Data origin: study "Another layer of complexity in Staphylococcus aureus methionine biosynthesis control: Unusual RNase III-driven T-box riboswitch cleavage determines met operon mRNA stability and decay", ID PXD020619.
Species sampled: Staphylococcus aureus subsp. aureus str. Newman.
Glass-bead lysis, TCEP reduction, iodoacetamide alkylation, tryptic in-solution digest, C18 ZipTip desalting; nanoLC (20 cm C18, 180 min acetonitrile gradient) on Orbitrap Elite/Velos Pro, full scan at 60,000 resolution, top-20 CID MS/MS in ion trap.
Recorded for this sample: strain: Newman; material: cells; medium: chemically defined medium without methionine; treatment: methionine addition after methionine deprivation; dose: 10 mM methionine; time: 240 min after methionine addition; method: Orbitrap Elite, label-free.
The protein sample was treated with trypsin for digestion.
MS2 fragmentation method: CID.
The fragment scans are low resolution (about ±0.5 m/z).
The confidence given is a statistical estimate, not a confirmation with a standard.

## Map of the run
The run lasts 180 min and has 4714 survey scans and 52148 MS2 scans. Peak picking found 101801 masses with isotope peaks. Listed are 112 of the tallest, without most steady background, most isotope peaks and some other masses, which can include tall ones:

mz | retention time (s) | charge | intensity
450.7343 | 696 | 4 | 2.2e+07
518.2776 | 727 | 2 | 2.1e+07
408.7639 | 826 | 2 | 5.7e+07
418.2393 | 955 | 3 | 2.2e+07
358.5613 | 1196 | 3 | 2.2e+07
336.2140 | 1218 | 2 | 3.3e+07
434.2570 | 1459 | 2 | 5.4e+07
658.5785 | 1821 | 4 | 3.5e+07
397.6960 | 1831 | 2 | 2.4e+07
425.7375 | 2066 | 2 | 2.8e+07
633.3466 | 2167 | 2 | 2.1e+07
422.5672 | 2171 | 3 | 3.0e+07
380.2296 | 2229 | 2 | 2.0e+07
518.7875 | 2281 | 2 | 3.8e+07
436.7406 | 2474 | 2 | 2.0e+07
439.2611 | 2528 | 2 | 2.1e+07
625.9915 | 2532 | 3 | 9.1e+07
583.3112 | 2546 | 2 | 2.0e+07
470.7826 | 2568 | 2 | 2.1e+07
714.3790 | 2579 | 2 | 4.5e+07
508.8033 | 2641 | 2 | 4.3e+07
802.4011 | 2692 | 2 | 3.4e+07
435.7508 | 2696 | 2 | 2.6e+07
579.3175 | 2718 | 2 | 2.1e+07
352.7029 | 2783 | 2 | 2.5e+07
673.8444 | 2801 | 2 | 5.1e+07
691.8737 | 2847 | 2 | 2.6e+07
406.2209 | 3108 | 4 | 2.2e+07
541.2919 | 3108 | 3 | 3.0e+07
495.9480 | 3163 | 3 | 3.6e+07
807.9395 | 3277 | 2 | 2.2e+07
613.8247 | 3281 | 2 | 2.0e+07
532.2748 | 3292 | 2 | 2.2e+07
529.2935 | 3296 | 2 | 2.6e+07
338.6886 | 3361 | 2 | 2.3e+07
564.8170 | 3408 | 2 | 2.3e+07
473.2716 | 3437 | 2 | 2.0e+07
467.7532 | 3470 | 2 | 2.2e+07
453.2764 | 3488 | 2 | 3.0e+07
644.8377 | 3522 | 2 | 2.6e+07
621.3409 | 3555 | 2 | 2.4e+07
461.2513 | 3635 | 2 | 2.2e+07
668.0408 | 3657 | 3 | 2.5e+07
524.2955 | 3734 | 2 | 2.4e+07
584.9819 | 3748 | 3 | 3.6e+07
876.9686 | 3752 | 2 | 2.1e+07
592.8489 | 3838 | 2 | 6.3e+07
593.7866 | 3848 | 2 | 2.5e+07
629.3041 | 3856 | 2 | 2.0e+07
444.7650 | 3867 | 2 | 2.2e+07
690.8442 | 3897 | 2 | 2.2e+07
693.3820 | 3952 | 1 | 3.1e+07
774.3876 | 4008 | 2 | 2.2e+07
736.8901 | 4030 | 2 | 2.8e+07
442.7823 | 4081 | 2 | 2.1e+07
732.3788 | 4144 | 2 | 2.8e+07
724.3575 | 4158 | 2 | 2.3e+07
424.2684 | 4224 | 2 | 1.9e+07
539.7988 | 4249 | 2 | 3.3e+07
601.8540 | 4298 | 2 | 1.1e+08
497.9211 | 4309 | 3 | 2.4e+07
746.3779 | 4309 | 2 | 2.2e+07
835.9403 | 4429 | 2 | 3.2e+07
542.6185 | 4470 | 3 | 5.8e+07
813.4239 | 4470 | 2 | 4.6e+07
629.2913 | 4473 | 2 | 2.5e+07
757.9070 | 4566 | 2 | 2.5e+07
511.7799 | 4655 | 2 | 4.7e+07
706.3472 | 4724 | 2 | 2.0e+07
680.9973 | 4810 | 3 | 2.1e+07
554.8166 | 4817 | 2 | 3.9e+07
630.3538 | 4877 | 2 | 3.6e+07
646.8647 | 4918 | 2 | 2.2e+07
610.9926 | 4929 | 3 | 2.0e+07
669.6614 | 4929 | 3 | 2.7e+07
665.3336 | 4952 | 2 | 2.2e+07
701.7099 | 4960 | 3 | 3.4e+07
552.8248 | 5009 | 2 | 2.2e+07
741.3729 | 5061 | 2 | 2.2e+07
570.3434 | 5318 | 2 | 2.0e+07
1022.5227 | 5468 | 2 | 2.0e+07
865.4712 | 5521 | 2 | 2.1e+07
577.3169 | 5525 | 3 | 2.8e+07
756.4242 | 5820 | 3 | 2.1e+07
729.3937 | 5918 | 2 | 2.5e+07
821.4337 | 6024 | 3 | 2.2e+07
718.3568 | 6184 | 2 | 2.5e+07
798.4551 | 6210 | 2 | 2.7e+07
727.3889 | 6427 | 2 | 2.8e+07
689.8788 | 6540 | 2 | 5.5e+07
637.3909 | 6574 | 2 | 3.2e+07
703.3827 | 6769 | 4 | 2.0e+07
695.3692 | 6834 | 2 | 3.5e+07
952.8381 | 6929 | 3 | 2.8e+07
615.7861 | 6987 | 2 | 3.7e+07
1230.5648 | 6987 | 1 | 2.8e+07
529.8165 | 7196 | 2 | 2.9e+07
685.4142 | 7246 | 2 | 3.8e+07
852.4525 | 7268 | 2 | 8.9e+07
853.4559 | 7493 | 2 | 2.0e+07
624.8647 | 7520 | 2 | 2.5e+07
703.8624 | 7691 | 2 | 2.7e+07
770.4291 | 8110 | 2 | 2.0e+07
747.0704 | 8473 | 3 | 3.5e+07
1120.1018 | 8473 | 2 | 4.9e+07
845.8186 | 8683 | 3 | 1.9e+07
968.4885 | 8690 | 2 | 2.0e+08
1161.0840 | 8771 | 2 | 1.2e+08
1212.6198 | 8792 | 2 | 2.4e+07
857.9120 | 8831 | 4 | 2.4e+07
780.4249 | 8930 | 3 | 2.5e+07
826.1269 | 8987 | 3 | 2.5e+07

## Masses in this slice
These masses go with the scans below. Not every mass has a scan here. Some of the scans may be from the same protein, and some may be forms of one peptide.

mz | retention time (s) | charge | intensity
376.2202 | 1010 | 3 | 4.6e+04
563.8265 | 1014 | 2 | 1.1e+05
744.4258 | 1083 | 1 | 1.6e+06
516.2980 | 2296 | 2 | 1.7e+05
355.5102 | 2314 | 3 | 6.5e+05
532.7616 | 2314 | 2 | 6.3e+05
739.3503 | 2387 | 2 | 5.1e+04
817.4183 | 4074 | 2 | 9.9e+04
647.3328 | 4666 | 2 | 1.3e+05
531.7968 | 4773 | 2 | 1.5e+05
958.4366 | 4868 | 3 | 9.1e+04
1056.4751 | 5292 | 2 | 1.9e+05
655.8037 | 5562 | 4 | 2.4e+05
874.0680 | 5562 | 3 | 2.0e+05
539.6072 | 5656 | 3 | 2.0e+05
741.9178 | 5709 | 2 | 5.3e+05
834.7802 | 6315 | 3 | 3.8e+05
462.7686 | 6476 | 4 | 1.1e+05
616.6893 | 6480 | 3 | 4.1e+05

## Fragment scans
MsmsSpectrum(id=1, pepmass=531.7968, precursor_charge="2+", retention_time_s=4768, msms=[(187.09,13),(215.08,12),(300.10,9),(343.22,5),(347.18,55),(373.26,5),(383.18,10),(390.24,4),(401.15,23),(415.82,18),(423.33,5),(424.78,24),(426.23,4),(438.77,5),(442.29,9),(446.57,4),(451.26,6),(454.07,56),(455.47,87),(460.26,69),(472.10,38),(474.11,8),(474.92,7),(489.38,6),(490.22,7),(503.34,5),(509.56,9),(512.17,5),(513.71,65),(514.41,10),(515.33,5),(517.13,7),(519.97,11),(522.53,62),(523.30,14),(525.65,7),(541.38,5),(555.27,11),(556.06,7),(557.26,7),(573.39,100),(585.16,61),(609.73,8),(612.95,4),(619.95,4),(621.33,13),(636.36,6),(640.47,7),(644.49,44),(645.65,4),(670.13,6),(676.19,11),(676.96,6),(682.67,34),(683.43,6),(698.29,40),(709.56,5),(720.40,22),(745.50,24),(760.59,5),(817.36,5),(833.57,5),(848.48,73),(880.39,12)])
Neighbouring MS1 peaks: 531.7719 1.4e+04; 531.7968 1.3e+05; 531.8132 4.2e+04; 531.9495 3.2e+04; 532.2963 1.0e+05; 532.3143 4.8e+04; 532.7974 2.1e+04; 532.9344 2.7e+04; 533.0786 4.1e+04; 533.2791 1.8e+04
Matches:
1. EGMTAIISIK (less likely, 35%)
2. EGMTAILSIK (less likely, 30%)
3. EGMTAIISLK (less likely, 30%)
Assigned peaks (best match):
| m/z | ion |
|---|---|
| 347.18 | y3 |
| 460.26 | y4 |
| 573.39 | y5 |
| 644.49 | y6 |
| 745.50 | y7 |
| 373.26 | y7^2 |
| 438.77 | y8^2 |
| 187.09 | b2 |
| 490.22 | b5 |
| 442.29 | y4-H2O |
| 300.10 | b3-H2O |
| 401.15 | b4-H2O |
| 522.53 | p-H2O^2 |
| 645.65 | y6 isotope |

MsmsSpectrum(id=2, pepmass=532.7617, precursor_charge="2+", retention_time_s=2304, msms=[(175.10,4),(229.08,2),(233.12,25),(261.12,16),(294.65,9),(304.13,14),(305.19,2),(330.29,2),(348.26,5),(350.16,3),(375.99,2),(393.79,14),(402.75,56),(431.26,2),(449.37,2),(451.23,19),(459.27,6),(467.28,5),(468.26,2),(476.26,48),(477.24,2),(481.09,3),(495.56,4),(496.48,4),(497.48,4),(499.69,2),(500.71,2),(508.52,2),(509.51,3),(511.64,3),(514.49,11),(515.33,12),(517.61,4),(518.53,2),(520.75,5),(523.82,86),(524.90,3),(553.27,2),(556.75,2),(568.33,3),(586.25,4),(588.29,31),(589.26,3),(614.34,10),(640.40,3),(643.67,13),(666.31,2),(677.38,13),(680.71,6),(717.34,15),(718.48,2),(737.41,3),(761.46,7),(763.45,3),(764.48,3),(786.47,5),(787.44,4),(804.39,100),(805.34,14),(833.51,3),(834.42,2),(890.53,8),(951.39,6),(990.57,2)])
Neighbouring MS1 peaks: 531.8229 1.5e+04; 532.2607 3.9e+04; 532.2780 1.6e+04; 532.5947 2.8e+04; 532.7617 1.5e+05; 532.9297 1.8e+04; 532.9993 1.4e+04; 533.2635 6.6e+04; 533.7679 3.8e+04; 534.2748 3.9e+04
Matches:
1. LFSEHFER (almost certain, 99%)
Assigned peaks:
| m/z | ion |
|---|---|
| 175.10 | y1 |
| 304.13 | y2 |
| 451.23 | y3 |
| 588.29 | y4 |
| 294.65 | y4^2 |
| 717.34 | y5 |
| 804.39 | y6 |
| 402.75 | y6^2 |
| 951.39 | y7 |
| 476.26 | y7^2 |
| 261.12 | b2 |
| 348.26 | b3 |
| 477.24 | b4 |
| 614.34 | b5 |
| 761.46 | b6 |
| 890.53 | b7 |
| 393.79 | y6-H2O^2 |
| 330.29 | b3-H2O |
| 459.27 | b4-H2O |
| 233.12 | a2 |
| 523.82 | p-H2O^2 |
| 589.26 | y4 isotope |
| 718.48 | y5 isotope |
| 805.34 | y6 isotope |

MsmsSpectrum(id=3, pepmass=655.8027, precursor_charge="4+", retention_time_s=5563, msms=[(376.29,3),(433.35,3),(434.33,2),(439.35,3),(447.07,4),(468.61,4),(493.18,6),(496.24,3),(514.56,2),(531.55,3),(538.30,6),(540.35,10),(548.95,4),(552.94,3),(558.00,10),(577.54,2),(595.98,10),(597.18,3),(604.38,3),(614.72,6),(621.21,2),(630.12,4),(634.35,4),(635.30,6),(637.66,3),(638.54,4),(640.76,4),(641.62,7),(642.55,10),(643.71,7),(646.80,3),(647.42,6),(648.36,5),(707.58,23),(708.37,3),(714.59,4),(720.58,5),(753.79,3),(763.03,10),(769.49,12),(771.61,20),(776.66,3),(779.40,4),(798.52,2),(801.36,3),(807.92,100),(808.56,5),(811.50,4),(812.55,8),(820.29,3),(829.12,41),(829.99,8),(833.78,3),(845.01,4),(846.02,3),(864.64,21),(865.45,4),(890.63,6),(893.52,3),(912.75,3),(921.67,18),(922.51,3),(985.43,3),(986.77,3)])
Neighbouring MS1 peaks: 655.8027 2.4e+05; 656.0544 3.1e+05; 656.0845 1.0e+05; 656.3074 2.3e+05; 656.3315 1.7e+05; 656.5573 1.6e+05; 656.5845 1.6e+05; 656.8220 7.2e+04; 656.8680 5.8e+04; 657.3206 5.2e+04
Matches:
1. YKGLGEMNADQLWETTMNPEHR (almost certain, 99%)
Assigned peaks:
| m/z | ion |
|---|---|
| 538.30 | y4 |
| 985.43 | y8 |
| 558.00 | y9^2 |
| 707.58 | y11^2 |
| 771.61 | y12^2 |
| 829.12 | y13^2 |
| 864.64 | y14^2 |
| 921.67 | y15^2 |
| 779.40 | b7 |
| 893.52 | b8 |
| 540.35 | b10^2 |

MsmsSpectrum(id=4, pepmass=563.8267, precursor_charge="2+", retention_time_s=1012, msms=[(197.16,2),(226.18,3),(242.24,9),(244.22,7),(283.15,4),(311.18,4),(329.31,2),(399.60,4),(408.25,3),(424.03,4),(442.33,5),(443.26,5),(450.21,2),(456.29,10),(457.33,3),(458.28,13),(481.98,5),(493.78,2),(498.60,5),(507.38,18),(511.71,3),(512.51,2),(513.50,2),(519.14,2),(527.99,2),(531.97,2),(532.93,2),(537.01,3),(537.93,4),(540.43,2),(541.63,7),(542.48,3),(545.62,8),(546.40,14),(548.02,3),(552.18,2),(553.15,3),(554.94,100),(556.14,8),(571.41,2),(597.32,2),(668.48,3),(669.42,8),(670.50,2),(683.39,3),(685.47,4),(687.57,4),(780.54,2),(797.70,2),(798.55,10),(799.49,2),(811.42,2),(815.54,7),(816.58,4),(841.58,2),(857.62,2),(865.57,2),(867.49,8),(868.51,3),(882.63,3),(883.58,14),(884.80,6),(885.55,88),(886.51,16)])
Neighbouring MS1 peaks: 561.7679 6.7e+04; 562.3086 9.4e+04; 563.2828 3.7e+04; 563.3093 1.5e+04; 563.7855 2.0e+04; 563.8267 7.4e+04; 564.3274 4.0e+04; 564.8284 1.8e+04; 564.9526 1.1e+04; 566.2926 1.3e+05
Matches:
1. LKSELNPTPK (almost certain, 99%)
Assigned peaks:
| m/z | ion |
|---|---|
| 244.22 | y2 |
| 442.33 | y4 |
| 669.42 | y6 |
| 798.55 | y7 |
| 885.55 | y8 |
| 443.26 | y8^2 |
| 507.38 | y9^2 |
| 242.24 | b2 |
| 329.31 | b3 |
| 458.28 | b4 |
| 571.41 | b5 |
| 685.47 | b6 |
| 883.58 | b8 |
| 226.18 | y2-H2O |
| 867.49 | y8-H2O |
| 311.18 | b3-H2O |
| 668.48 | b6-NH3 |
| 865.57 | b8-H2O |
| 554.94 | p-H2O^2 |
| 670.50 | y6 isotope |
| 799.49 | y7 isotope |
| 886.51 | y8 isotope |

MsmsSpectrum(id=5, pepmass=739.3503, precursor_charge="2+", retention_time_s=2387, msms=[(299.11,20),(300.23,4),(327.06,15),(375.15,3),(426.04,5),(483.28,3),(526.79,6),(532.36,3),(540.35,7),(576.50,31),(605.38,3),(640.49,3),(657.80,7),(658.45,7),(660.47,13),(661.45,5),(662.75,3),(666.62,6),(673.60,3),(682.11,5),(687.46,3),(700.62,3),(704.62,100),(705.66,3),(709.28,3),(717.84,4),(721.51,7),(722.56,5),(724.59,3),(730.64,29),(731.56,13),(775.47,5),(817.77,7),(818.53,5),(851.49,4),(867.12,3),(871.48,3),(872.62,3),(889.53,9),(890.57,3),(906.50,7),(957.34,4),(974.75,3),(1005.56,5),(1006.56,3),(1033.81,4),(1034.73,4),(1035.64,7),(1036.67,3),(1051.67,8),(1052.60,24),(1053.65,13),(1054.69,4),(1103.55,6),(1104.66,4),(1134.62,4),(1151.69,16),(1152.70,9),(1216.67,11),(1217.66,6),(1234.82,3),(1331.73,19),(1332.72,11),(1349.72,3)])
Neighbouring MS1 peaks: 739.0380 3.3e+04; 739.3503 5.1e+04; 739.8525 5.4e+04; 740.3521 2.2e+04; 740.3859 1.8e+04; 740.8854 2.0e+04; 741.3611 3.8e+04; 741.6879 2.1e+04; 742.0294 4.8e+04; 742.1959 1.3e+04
Matches:
1. YYVYNDRELDK (almost certain, 99%)
Assigned peaks:
| m/z | ion |
|---|---|
| 660.47 | y5 |
| 775.47 | y6 |
| 889.53 | y7 |
| 1052.60 | y8 |
| 526.79 | y8^2 |
| 1151.69 | y9 |
| 576.50 | y9^2 |
| 327.06 | b2 |
| 1103.55 | b8 |
| 1216.67 | b9 |
| 1331.73 | b10 |
| 871.48 | y7-H2O |
| 1035.64 | y8-NH3 |
| 1134.62 | y9-NH3 |
| 299.11 | a2 |
| 730.64 | p-H2O^2 |
| 661.45 | y5 isotope |
| 890.57 | y7 isotope |
| 1036.67 | y8-NH3 isotope |
| 1053.65 | y8 isotope |
| 1104.66 | b8 isotope |
| 1152.70 | y9 isotope |
| 1217.66 | b9 isotope |
| 1332.72 | b10 isotope |

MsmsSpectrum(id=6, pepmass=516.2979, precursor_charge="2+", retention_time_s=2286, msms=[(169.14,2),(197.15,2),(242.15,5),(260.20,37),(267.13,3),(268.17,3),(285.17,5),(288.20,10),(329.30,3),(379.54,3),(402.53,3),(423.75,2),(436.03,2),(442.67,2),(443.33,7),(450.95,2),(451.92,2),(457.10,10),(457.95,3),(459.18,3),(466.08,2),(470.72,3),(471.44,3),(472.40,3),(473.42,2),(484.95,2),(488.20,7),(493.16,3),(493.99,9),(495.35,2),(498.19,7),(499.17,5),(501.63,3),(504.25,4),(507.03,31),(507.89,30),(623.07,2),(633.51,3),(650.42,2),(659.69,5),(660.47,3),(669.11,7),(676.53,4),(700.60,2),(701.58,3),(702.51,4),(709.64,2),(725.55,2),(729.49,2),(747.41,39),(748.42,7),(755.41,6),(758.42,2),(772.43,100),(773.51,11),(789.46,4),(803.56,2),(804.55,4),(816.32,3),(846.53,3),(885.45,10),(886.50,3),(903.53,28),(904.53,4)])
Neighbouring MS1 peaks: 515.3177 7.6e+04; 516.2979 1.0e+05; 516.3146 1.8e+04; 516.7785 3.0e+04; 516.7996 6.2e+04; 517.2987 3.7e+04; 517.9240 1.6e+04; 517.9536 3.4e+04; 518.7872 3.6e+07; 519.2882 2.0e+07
Matches:
1. KGVPQFDLK (almost certain, 99%)
Assigned peaks:
| m/z | ion |
|---|---|
| 260.20 | y2 |
| 650.42 | y5 |
| 747.41 | y6 |
| 846.53 | y7 |
| 903.53 | y8 |
| 285.17 | b3 |
| 772.43 | b7 |
| 885.45 | b8 |
| 242.15 | y2-H2O |
| 504.25 | y4-H2O |
| 729.49 | y6-H2O |
| 169.14 | b2-NH3 |
| 267.13 | b3-H2O |
| 755.41 | b7-NH3 |
| 507.03 | p-H2O^2 |
| 748.42 | y6 isotope |
| 773.51 | b7 isotope |
| 904.53 | y8 isotope |

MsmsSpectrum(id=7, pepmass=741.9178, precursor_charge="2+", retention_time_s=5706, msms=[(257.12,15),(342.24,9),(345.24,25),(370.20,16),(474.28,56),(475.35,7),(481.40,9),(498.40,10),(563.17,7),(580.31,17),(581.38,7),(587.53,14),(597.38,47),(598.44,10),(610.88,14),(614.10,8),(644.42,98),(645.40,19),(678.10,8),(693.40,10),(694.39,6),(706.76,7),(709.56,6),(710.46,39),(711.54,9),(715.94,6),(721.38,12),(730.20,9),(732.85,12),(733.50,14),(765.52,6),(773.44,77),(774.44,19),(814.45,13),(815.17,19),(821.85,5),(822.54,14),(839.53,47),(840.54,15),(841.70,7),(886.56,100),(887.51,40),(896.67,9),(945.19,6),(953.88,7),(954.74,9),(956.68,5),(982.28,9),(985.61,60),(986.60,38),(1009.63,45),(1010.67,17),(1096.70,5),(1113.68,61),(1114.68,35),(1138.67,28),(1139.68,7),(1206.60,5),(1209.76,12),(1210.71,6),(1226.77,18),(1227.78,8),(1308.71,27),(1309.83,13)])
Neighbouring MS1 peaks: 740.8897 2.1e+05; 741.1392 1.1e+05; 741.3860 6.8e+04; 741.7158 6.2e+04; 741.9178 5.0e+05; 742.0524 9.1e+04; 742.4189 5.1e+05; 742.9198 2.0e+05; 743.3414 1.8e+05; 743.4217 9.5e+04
Matches:
1. AGQIQVLEGLEAVR (almost certain, 99%)
Assigned peaks:
| m/z | ion |
|---|---|
| 345.24 | y3 |
| 474.28 | y4 |
| 587.53 | y5 |
| 644.42 | y6 |
| 773.44 | y7 |
| 886.56 | y8 |
| 985.61 | y9 |
| 1113.68 | y10 |
| 1226.77 | y11 |
| 614.10 | y11^2 |
| 678.10 | y12^2 |
| 257.12 | b3 |
| 370.20 | b4 |
| 498.40 | b5 |
| 597.38 | b6 |
| 710.46 | b7 |
| 839.53 | b8 |
| 896.67 | b9 |
| 1009.63 | b10 |
| 1138.67 | b11 |
| 1308.71 | b13 |
| 1096.70 | y10-NH3 |
| 481.40 | b5-NH3 |
| 580.31 | b6-NH3 |
| 693.40 | b7-NH3 |
| 822.54 | b8-NH3 |
| 342.24 | a4 |
| 1209.76 | b12 or y11-NH3 |
| 732.85 | p-H2O^2 |
| 475.35 | y4 isotope |
| 581.38 | b6-NH3 isotope |
| 598.44 | b6 isotope |
| 645.40 | y6 isotope |
| 711.54 | b7 isotope |
| 774.44 | y7 isotope |
| 840.54 | b8 isotope |
| 887.51 | y8 isotope |
| 986.60 | y9 isotope |
| 1010.67 | b10 isotope |
| 1114.68 | y10 isotope |
| 1139.68 | b11 isotope |
| 1227.78 | y11 isotope |
| 1309.83 | b13 isotope |

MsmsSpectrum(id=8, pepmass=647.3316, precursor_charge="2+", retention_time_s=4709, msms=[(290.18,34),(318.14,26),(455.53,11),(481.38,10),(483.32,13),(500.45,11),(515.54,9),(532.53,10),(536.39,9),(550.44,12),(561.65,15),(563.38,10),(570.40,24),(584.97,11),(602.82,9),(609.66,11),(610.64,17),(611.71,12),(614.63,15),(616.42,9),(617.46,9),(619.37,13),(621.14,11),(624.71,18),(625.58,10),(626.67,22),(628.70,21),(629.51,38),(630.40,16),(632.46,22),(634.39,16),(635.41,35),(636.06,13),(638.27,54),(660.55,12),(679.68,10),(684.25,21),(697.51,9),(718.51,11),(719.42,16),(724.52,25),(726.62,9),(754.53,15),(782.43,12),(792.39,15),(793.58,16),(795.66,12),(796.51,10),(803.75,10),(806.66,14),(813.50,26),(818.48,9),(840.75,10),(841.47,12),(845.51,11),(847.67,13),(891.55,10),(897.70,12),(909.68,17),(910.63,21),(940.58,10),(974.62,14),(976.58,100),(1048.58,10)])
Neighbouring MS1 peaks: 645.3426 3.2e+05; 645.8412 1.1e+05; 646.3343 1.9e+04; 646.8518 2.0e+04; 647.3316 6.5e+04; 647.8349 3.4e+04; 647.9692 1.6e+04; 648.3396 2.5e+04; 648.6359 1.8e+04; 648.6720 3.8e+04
Matches:
1. [+57.0215]-FLYENPQVAR (more likely than not, 65%)
Assigned peaks:
| m/z | ion |
|---|---|
| 570.40 | y5 |
| 813.50 | y7 |
| 976.58 | y8 |
| 318.14 | b2 |
| 481.38 | b3 |
| 724.52 | b5 |
| 1048.58 | b8 |
| 290.18 | a2 |
| 638.27 | p-H2O^2 |

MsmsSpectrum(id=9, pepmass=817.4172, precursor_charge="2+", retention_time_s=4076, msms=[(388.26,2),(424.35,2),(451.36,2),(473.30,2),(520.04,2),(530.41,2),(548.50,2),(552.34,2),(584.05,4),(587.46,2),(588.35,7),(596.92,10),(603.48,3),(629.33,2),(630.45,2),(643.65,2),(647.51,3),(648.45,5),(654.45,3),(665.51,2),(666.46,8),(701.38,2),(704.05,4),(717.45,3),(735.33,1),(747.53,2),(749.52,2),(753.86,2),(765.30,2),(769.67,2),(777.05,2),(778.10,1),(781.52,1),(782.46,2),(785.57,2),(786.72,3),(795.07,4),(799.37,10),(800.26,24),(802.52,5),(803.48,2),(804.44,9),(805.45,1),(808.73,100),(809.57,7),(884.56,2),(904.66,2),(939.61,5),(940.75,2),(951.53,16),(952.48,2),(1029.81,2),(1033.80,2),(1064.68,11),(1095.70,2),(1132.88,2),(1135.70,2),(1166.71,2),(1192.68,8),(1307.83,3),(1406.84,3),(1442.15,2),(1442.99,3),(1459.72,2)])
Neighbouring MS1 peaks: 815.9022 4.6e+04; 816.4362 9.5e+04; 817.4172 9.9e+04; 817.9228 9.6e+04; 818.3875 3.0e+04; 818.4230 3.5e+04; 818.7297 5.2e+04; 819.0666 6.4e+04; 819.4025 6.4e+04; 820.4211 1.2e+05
Against scan 2, the neutral mass is about 569.31 Da heavier. Recurring here: that scan's y3, y4, y5, y6 and y7.
Matches:
1. QVVDKLFSEHFER (almost certain, 99%)
Assigned peaks:
| m/z | ion |
|---|---|
| 451.36 | y3 |
| 588.35 | y4 |
| 717.45 | y5 |
| 804.44 | y6 |
| 951.53 | y7 |
| 1064.68 | y8 |
| 1192.68 | y9 |
| 596.92 | y9^2 |
| 1307.83 | y10 |
| 654.45 | y10^2 |
| 1406.84 | y11 |
| 704.05 | y11^2 |
| 424.35 | b4-H2O |
| 666.46 | b6-NH3 |
| 802.52 | a7 |
| 808.73 | p-H2O^2 |
| 805.45 | y6 isotope |
| 952.48 | y7 isotope |

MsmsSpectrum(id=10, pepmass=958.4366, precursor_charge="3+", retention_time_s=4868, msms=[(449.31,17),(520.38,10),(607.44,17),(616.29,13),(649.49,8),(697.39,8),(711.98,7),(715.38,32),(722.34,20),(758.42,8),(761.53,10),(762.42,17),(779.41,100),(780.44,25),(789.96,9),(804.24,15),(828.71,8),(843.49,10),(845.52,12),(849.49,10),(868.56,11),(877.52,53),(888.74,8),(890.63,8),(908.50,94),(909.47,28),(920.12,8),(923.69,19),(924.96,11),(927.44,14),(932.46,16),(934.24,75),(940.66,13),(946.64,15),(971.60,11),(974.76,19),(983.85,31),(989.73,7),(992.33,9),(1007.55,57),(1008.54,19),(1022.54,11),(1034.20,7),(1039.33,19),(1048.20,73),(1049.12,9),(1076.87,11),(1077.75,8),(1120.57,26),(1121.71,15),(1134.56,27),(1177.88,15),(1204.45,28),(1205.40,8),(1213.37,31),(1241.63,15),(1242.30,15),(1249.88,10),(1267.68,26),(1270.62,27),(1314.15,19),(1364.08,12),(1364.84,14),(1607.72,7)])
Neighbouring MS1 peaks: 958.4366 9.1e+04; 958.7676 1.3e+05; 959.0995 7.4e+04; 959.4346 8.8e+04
Matches:
1. LADC[+57.0215]SSKSPEEC[+57.0215]EIFLVEGDSAGGSTK (almost certain, 99%)
Assigned peaks:
| m/z | ion |
|---|---|
| 449.31 | y5 |
| 520.38 | y6 |
| 607.44 | y7 |
| 722.34 | y8 |
| 779.41 | y9 |
| 908.50 | y10 |
| 1007.55 | y11 |
| 1120.57 | y12 |
| 1267.68 | y13 |
| 762.42 | b7 |
| 849.49 | b8 |
| 946.64 | b9 |
| 804.24 | b14^2 |
| 877.52 | b15^2 |
| 934.24 | b16^2 |
| 983.85 | b17^2 |
| 1048.20 | b18^2 |
| 1076.87 | b19^2 |
| 1177.88 | b21^2 |
| 1213.37 | b22^2 |
| 1241.63 | b23^2 |
| 1364.08 | b26^2 |
| 616.29 | b6-H2O |
| 868.56 | b15-H2O^2 |
| 924.96 | b16-H2O^2 |
| 974.76 | b17-H2O^2 |
| 780.44 | y9 isotope |
| 909.47 | y10 isotope |
| 1008.54 | y11 isotope |
| 1121.71 | y12 isotope |

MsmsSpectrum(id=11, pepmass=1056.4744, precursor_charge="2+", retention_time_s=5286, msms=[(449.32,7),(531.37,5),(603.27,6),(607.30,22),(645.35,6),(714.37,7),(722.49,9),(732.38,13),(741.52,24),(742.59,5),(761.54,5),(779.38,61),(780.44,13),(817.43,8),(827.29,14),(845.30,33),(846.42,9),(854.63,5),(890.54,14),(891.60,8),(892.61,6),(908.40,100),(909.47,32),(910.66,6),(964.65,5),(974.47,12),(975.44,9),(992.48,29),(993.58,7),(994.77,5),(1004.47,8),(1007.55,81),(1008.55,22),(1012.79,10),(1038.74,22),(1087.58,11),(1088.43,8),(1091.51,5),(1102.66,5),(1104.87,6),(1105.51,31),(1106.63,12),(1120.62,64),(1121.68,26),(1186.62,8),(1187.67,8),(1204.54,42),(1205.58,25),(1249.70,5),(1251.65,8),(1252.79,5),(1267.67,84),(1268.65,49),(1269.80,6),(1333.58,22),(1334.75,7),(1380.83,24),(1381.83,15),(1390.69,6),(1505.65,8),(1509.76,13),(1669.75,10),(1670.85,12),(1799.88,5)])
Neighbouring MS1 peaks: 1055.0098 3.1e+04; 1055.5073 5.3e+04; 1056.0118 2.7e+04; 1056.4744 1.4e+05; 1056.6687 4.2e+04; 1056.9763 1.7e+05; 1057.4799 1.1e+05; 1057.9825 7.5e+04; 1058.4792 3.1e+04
Against scan 10, this peptide measures about 761.35 Da lighter. Recurring here: scan 10's y5, y7, y8, y9, y10, y11, y12 and y13.
Matches:
1. SPEEC[+57.0215]EIFLVEGDSAGGSTK (almost certain, 99%)
Assigned peaks:
| m/z | ion |
|---|---|
| 449.32 | y5 |
| 607.30 | y7 |
| 722.49 | y8 |
| 779.38 | y9 |
| 908.40 | y10 |
| 1007.55 | y11 |
| 1120.62 | y12 |
| 1267.67 | y13 |
| 1380.83 | y14 |
| 1509.76 | y15 |
| 1669.75 | y16 |
| 964.65 | y18^2 |
| 603.27 | b5 |
| 732.38 | b6 |
| 845.30 | b7 |
| 992.48 | b8 |
| 1105.51 | b9 |
| 1204.54 | b10 |
| 1333.58 | b11 |
| 1390.69 | b12 |
| 1505.65 | b13 |
| 1102.66 | y12-H2O |
| 1249.70 | y13-H2O |
| 714.37 | b6-H2O |
| 827.29 | b7-H2O |
| 974.47 | b8-H2O |
| 1087.58 | b9-H2O |
| 1186.62 | b10-H2O |
| 817.43 | a7 |
| 780.44 | y9 isotope |
| 846.42 | b7 isotope |
| 909.47 | y10 isotope |
| 975.44 | b8-H2O isotope |
| 993.58 | b8 isotope |
| 1008.55 | y11 isotope |
| 1088.43 | b9-H2O isotope |
| 1106.63 | b9 isotope |
| 1121.68 | y12 isotope |
| 1205.58 | b10 isotope |
| 1268.65 | y13 isotope |
| 1334.75 | b11 isotope |
| 1381.83 | y14 isotope |
| 1670.85 | y16 isotope |

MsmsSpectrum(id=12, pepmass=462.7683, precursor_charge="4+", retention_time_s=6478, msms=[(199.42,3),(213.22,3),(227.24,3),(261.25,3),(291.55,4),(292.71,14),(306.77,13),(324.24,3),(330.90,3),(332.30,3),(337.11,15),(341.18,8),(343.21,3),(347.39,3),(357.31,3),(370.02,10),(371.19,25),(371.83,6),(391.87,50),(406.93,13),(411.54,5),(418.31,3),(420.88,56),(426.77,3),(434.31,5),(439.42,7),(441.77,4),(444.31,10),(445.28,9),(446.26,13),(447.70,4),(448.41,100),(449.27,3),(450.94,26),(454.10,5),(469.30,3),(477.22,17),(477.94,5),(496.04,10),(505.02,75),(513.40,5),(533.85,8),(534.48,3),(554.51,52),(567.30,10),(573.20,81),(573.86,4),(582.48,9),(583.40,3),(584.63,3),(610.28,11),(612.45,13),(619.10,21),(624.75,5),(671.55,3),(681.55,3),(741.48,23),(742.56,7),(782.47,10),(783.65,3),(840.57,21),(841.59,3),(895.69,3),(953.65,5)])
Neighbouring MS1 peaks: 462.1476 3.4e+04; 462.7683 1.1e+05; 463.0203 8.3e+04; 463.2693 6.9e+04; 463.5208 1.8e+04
Matches:
1. MGRPAVEVILTVLHAGGK (almost certain, 99%)
Assigned peaks:
| m/z | ion |
|---|---|
| 261.25 | y3 |
| 332.30 | y4 |
| 469.30 | y5 |
| 582.48 | y6 |
| 782.47 | y8 |
| 391.87 | y8^2 |
| 895.69 | y9 |
| 448.41 | y9^2 |
| 505.02 | y10^2 |
| 337.11 | y10^3 |
| 554.51 | y11^2 |
| 370.02 | y11^3 |
| 619.10 | y12^2 |
| 446.26 | y13^3 |
| 573.20 | y17^3 |
| 513.40 | b5 |
| 612.45 | b6 |
| 306.77 | b6^2 |
| 741.48 | b7 |
| 371.19 | b7^2 |
| 840.57 | b8 |
| 420.88 | b8^2 |
| 953.65 | b9 |
| 477.22 | b9^2 |
| 496.04 | y10-H2O^2 or y15-H2O^3 |
| 583.40 | y6 isotope |
| 742.56 | b7 isotope |
| 783.65 | y8 isotope |
| 841.59 | b8 isotope |

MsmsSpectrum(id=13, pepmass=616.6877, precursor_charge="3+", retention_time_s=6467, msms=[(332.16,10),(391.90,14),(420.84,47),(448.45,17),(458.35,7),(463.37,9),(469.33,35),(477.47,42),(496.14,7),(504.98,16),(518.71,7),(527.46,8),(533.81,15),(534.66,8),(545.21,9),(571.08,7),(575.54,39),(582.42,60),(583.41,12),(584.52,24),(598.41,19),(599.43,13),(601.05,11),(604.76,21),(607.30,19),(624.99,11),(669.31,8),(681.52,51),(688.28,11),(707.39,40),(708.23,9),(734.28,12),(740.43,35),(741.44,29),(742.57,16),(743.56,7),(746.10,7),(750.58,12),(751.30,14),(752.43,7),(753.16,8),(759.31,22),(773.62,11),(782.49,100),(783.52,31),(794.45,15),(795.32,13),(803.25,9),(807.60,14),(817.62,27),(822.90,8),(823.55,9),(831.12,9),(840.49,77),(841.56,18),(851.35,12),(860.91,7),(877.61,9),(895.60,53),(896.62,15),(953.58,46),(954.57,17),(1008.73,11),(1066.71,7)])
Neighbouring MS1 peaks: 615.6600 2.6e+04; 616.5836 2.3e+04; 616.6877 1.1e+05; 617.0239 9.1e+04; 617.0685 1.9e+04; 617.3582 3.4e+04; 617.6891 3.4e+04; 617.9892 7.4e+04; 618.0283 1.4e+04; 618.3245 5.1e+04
The same neutral mass as scan 12, at another charge and at about the same time. Shared peaks include scan 12's y4, y5, y6, y8, y8^2, y9, y9^2 and y10^2.
Matches:
1. MGRPAVEVILTVLHAGGK (almost certain, 99%)
Assigned peaks:
| m/z | ion |
|---|---|
| 332.16 | y4 |
| 469.33 | y5 |
| 582.42 | y6 |
| 681.52 | y7 |
| 782.49 | y8 |
| 391.90 | y8^2 |
| 895.60 | y9 |
| 448.45 | y9^2 |
| 1008.73 | y10 |
| 504.98 | y10^2 |
| 840.49 | b8 |
| 420.84 | b8^2 |
| 953.58 | b9 |
| 477.47 | b9^2 |
| 1066.71 | b10 |
| 533.81 | b10^2 |
| 584.52 | b11^2 |
| 759.31 | b14^2 |
| 794.45 | b15^2 |
| 877.61 | y9-H2O |
| 575.54 | b11-H2O^2 |
| 624.99 | b12-H2O^2 |
| 583.41 | y6 isotope |
| 783.52 | y8 isotope |
| 841.56 | b8 isotope |
| 896.62 | y9 isotope |
| 954.57 | b9 isotope |

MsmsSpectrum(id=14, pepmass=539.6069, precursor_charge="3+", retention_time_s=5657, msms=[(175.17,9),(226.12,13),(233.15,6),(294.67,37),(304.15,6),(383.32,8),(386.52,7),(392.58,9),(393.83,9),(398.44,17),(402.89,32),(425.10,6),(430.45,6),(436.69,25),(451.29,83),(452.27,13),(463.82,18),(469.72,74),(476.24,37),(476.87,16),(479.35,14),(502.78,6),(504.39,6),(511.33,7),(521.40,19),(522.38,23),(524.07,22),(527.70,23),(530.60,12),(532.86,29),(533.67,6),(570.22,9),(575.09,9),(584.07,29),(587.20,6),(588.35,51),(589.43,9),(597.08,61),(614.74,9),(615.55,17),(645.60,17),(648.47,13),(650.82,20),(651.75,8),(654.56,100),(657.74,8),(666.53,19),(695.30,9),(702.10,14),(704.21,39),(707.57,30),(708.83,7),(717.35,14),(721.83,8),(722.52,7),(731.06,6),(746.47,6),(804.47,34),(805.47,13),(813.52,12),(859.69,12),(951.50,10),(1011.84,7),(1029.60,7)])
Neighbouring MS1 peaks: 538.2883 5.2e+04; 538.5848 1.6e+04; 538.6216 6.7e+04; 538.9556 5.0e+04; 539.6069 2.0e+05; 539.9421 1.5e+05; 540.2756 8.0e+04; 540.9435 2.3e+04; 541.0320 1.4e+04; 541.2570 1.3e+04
Compared with scan 9, the neutral mass is about 17.02 Da lighter. The peaks in common include scan 9's y3, y4, y5, y6, y7, y9^2, y10^2 and y11^2.
Matches:
1. [-17.0265]-QVVDKLFSEHFER (almost certain, 99%)
Assigned peaks:
| m/z | ion |
|---|---|
| 175.17 | y1 |
| 304.15 | y2 |
| 451.29 | y3 |
| 588.35 | y4 |
| 294.67 | y4^2 |
| 717.35 | y5 |
| 804.47 | y6 |
| 402.89 | y6^2 |
| 951.50 | y7 |
| 476.24 | y7^2 |
| 532.86 | y8^2 |
| 597.08 | y9^2 |
| 654.56 | y10^2 |
| 704.21 | y11^2 |
| 469.72 | y11^3 |
| 502.78 | y12^3 |
| 425.10 | b4 |
| 666.53 | b6 |
| 813.52 | b7 |
| 1029.60 | b9 |
| 584.07 | b10^2 |
| 657.74 | b11^2 |
| 721.83 | b12^2 |
| 575.09 | b10-H2O^2 |
| 398.44 | b7-H2O^2 or y9^3 |
| 648.47 | b11-H2O^2 or b6-H2O |
| 452.27 | y3 isotope |
| 589.43 | y4 isotope |
| 805.47 | y6 isotope |

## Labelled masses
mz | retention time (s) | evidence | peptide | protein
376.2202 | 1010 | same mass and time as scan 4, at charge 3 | LKSELNPTPK | gyrB
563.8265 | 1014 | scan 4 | LKSELNPTPK | gyrB
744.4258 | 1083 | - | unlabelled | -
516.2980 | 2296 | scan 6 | KGVPQFDLK | gyrB
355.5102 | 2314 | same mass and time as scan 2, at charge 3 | LFSEHFER | gyrB
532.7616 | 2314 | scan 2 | LFSEHFER | gyrB
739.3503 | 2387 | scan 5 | YYVYNDRELDK | gyrB
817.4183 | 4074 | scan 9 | QVVDKLFSEHFER | gyrB
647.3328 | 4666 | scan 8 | [+57.0215]-FLYENPQVAR (uncertain) | gyrB, if the peptide is right
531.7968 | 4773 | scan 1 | EGMTAIISIK (I or L uncertain) | gyrB
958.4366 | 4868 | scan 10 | LADC[+57.0215]SSKSPEEC[+57.0215]EIFLVEGDSAGGSTK | gyrB
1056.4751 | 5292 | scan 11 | SPEEC[+57.0215]EIFLVEGDSAGGSTK | gyrB
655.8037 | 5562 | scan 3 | YKGLGEMNADQLWETTMNPEHR | gyrB
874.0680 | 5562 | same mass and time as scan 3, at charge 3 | YKGLGEMNADQLWETTMNPEHR | gyrB
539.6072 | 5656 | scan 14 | [-17.0265]-QVVDKLFSEHFER | gyrB
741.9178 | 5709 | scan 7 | AGQIQVLEGLEAVR | gyrB
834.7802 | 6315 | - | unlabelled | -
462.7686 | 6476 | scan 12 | MGRPAVEVILTVLHAGGK | gyrB
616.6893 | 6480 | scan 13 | MGRPAVEVILTVLHAGGK | gyrB

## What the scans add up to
- Scans 1, 2, 3, 4, 5, 6, 7, 9, 10, 11, 12, 13 and 14: 11 peptides of DNA gyrase subunit B (gyrB, P0A0K8). These scans cover residues 16-29, 94-111, 155-163, 328-337, 358-370, 418-444, 554-574 and 580-601 of its 644 residues. Scan 8 may belong here too.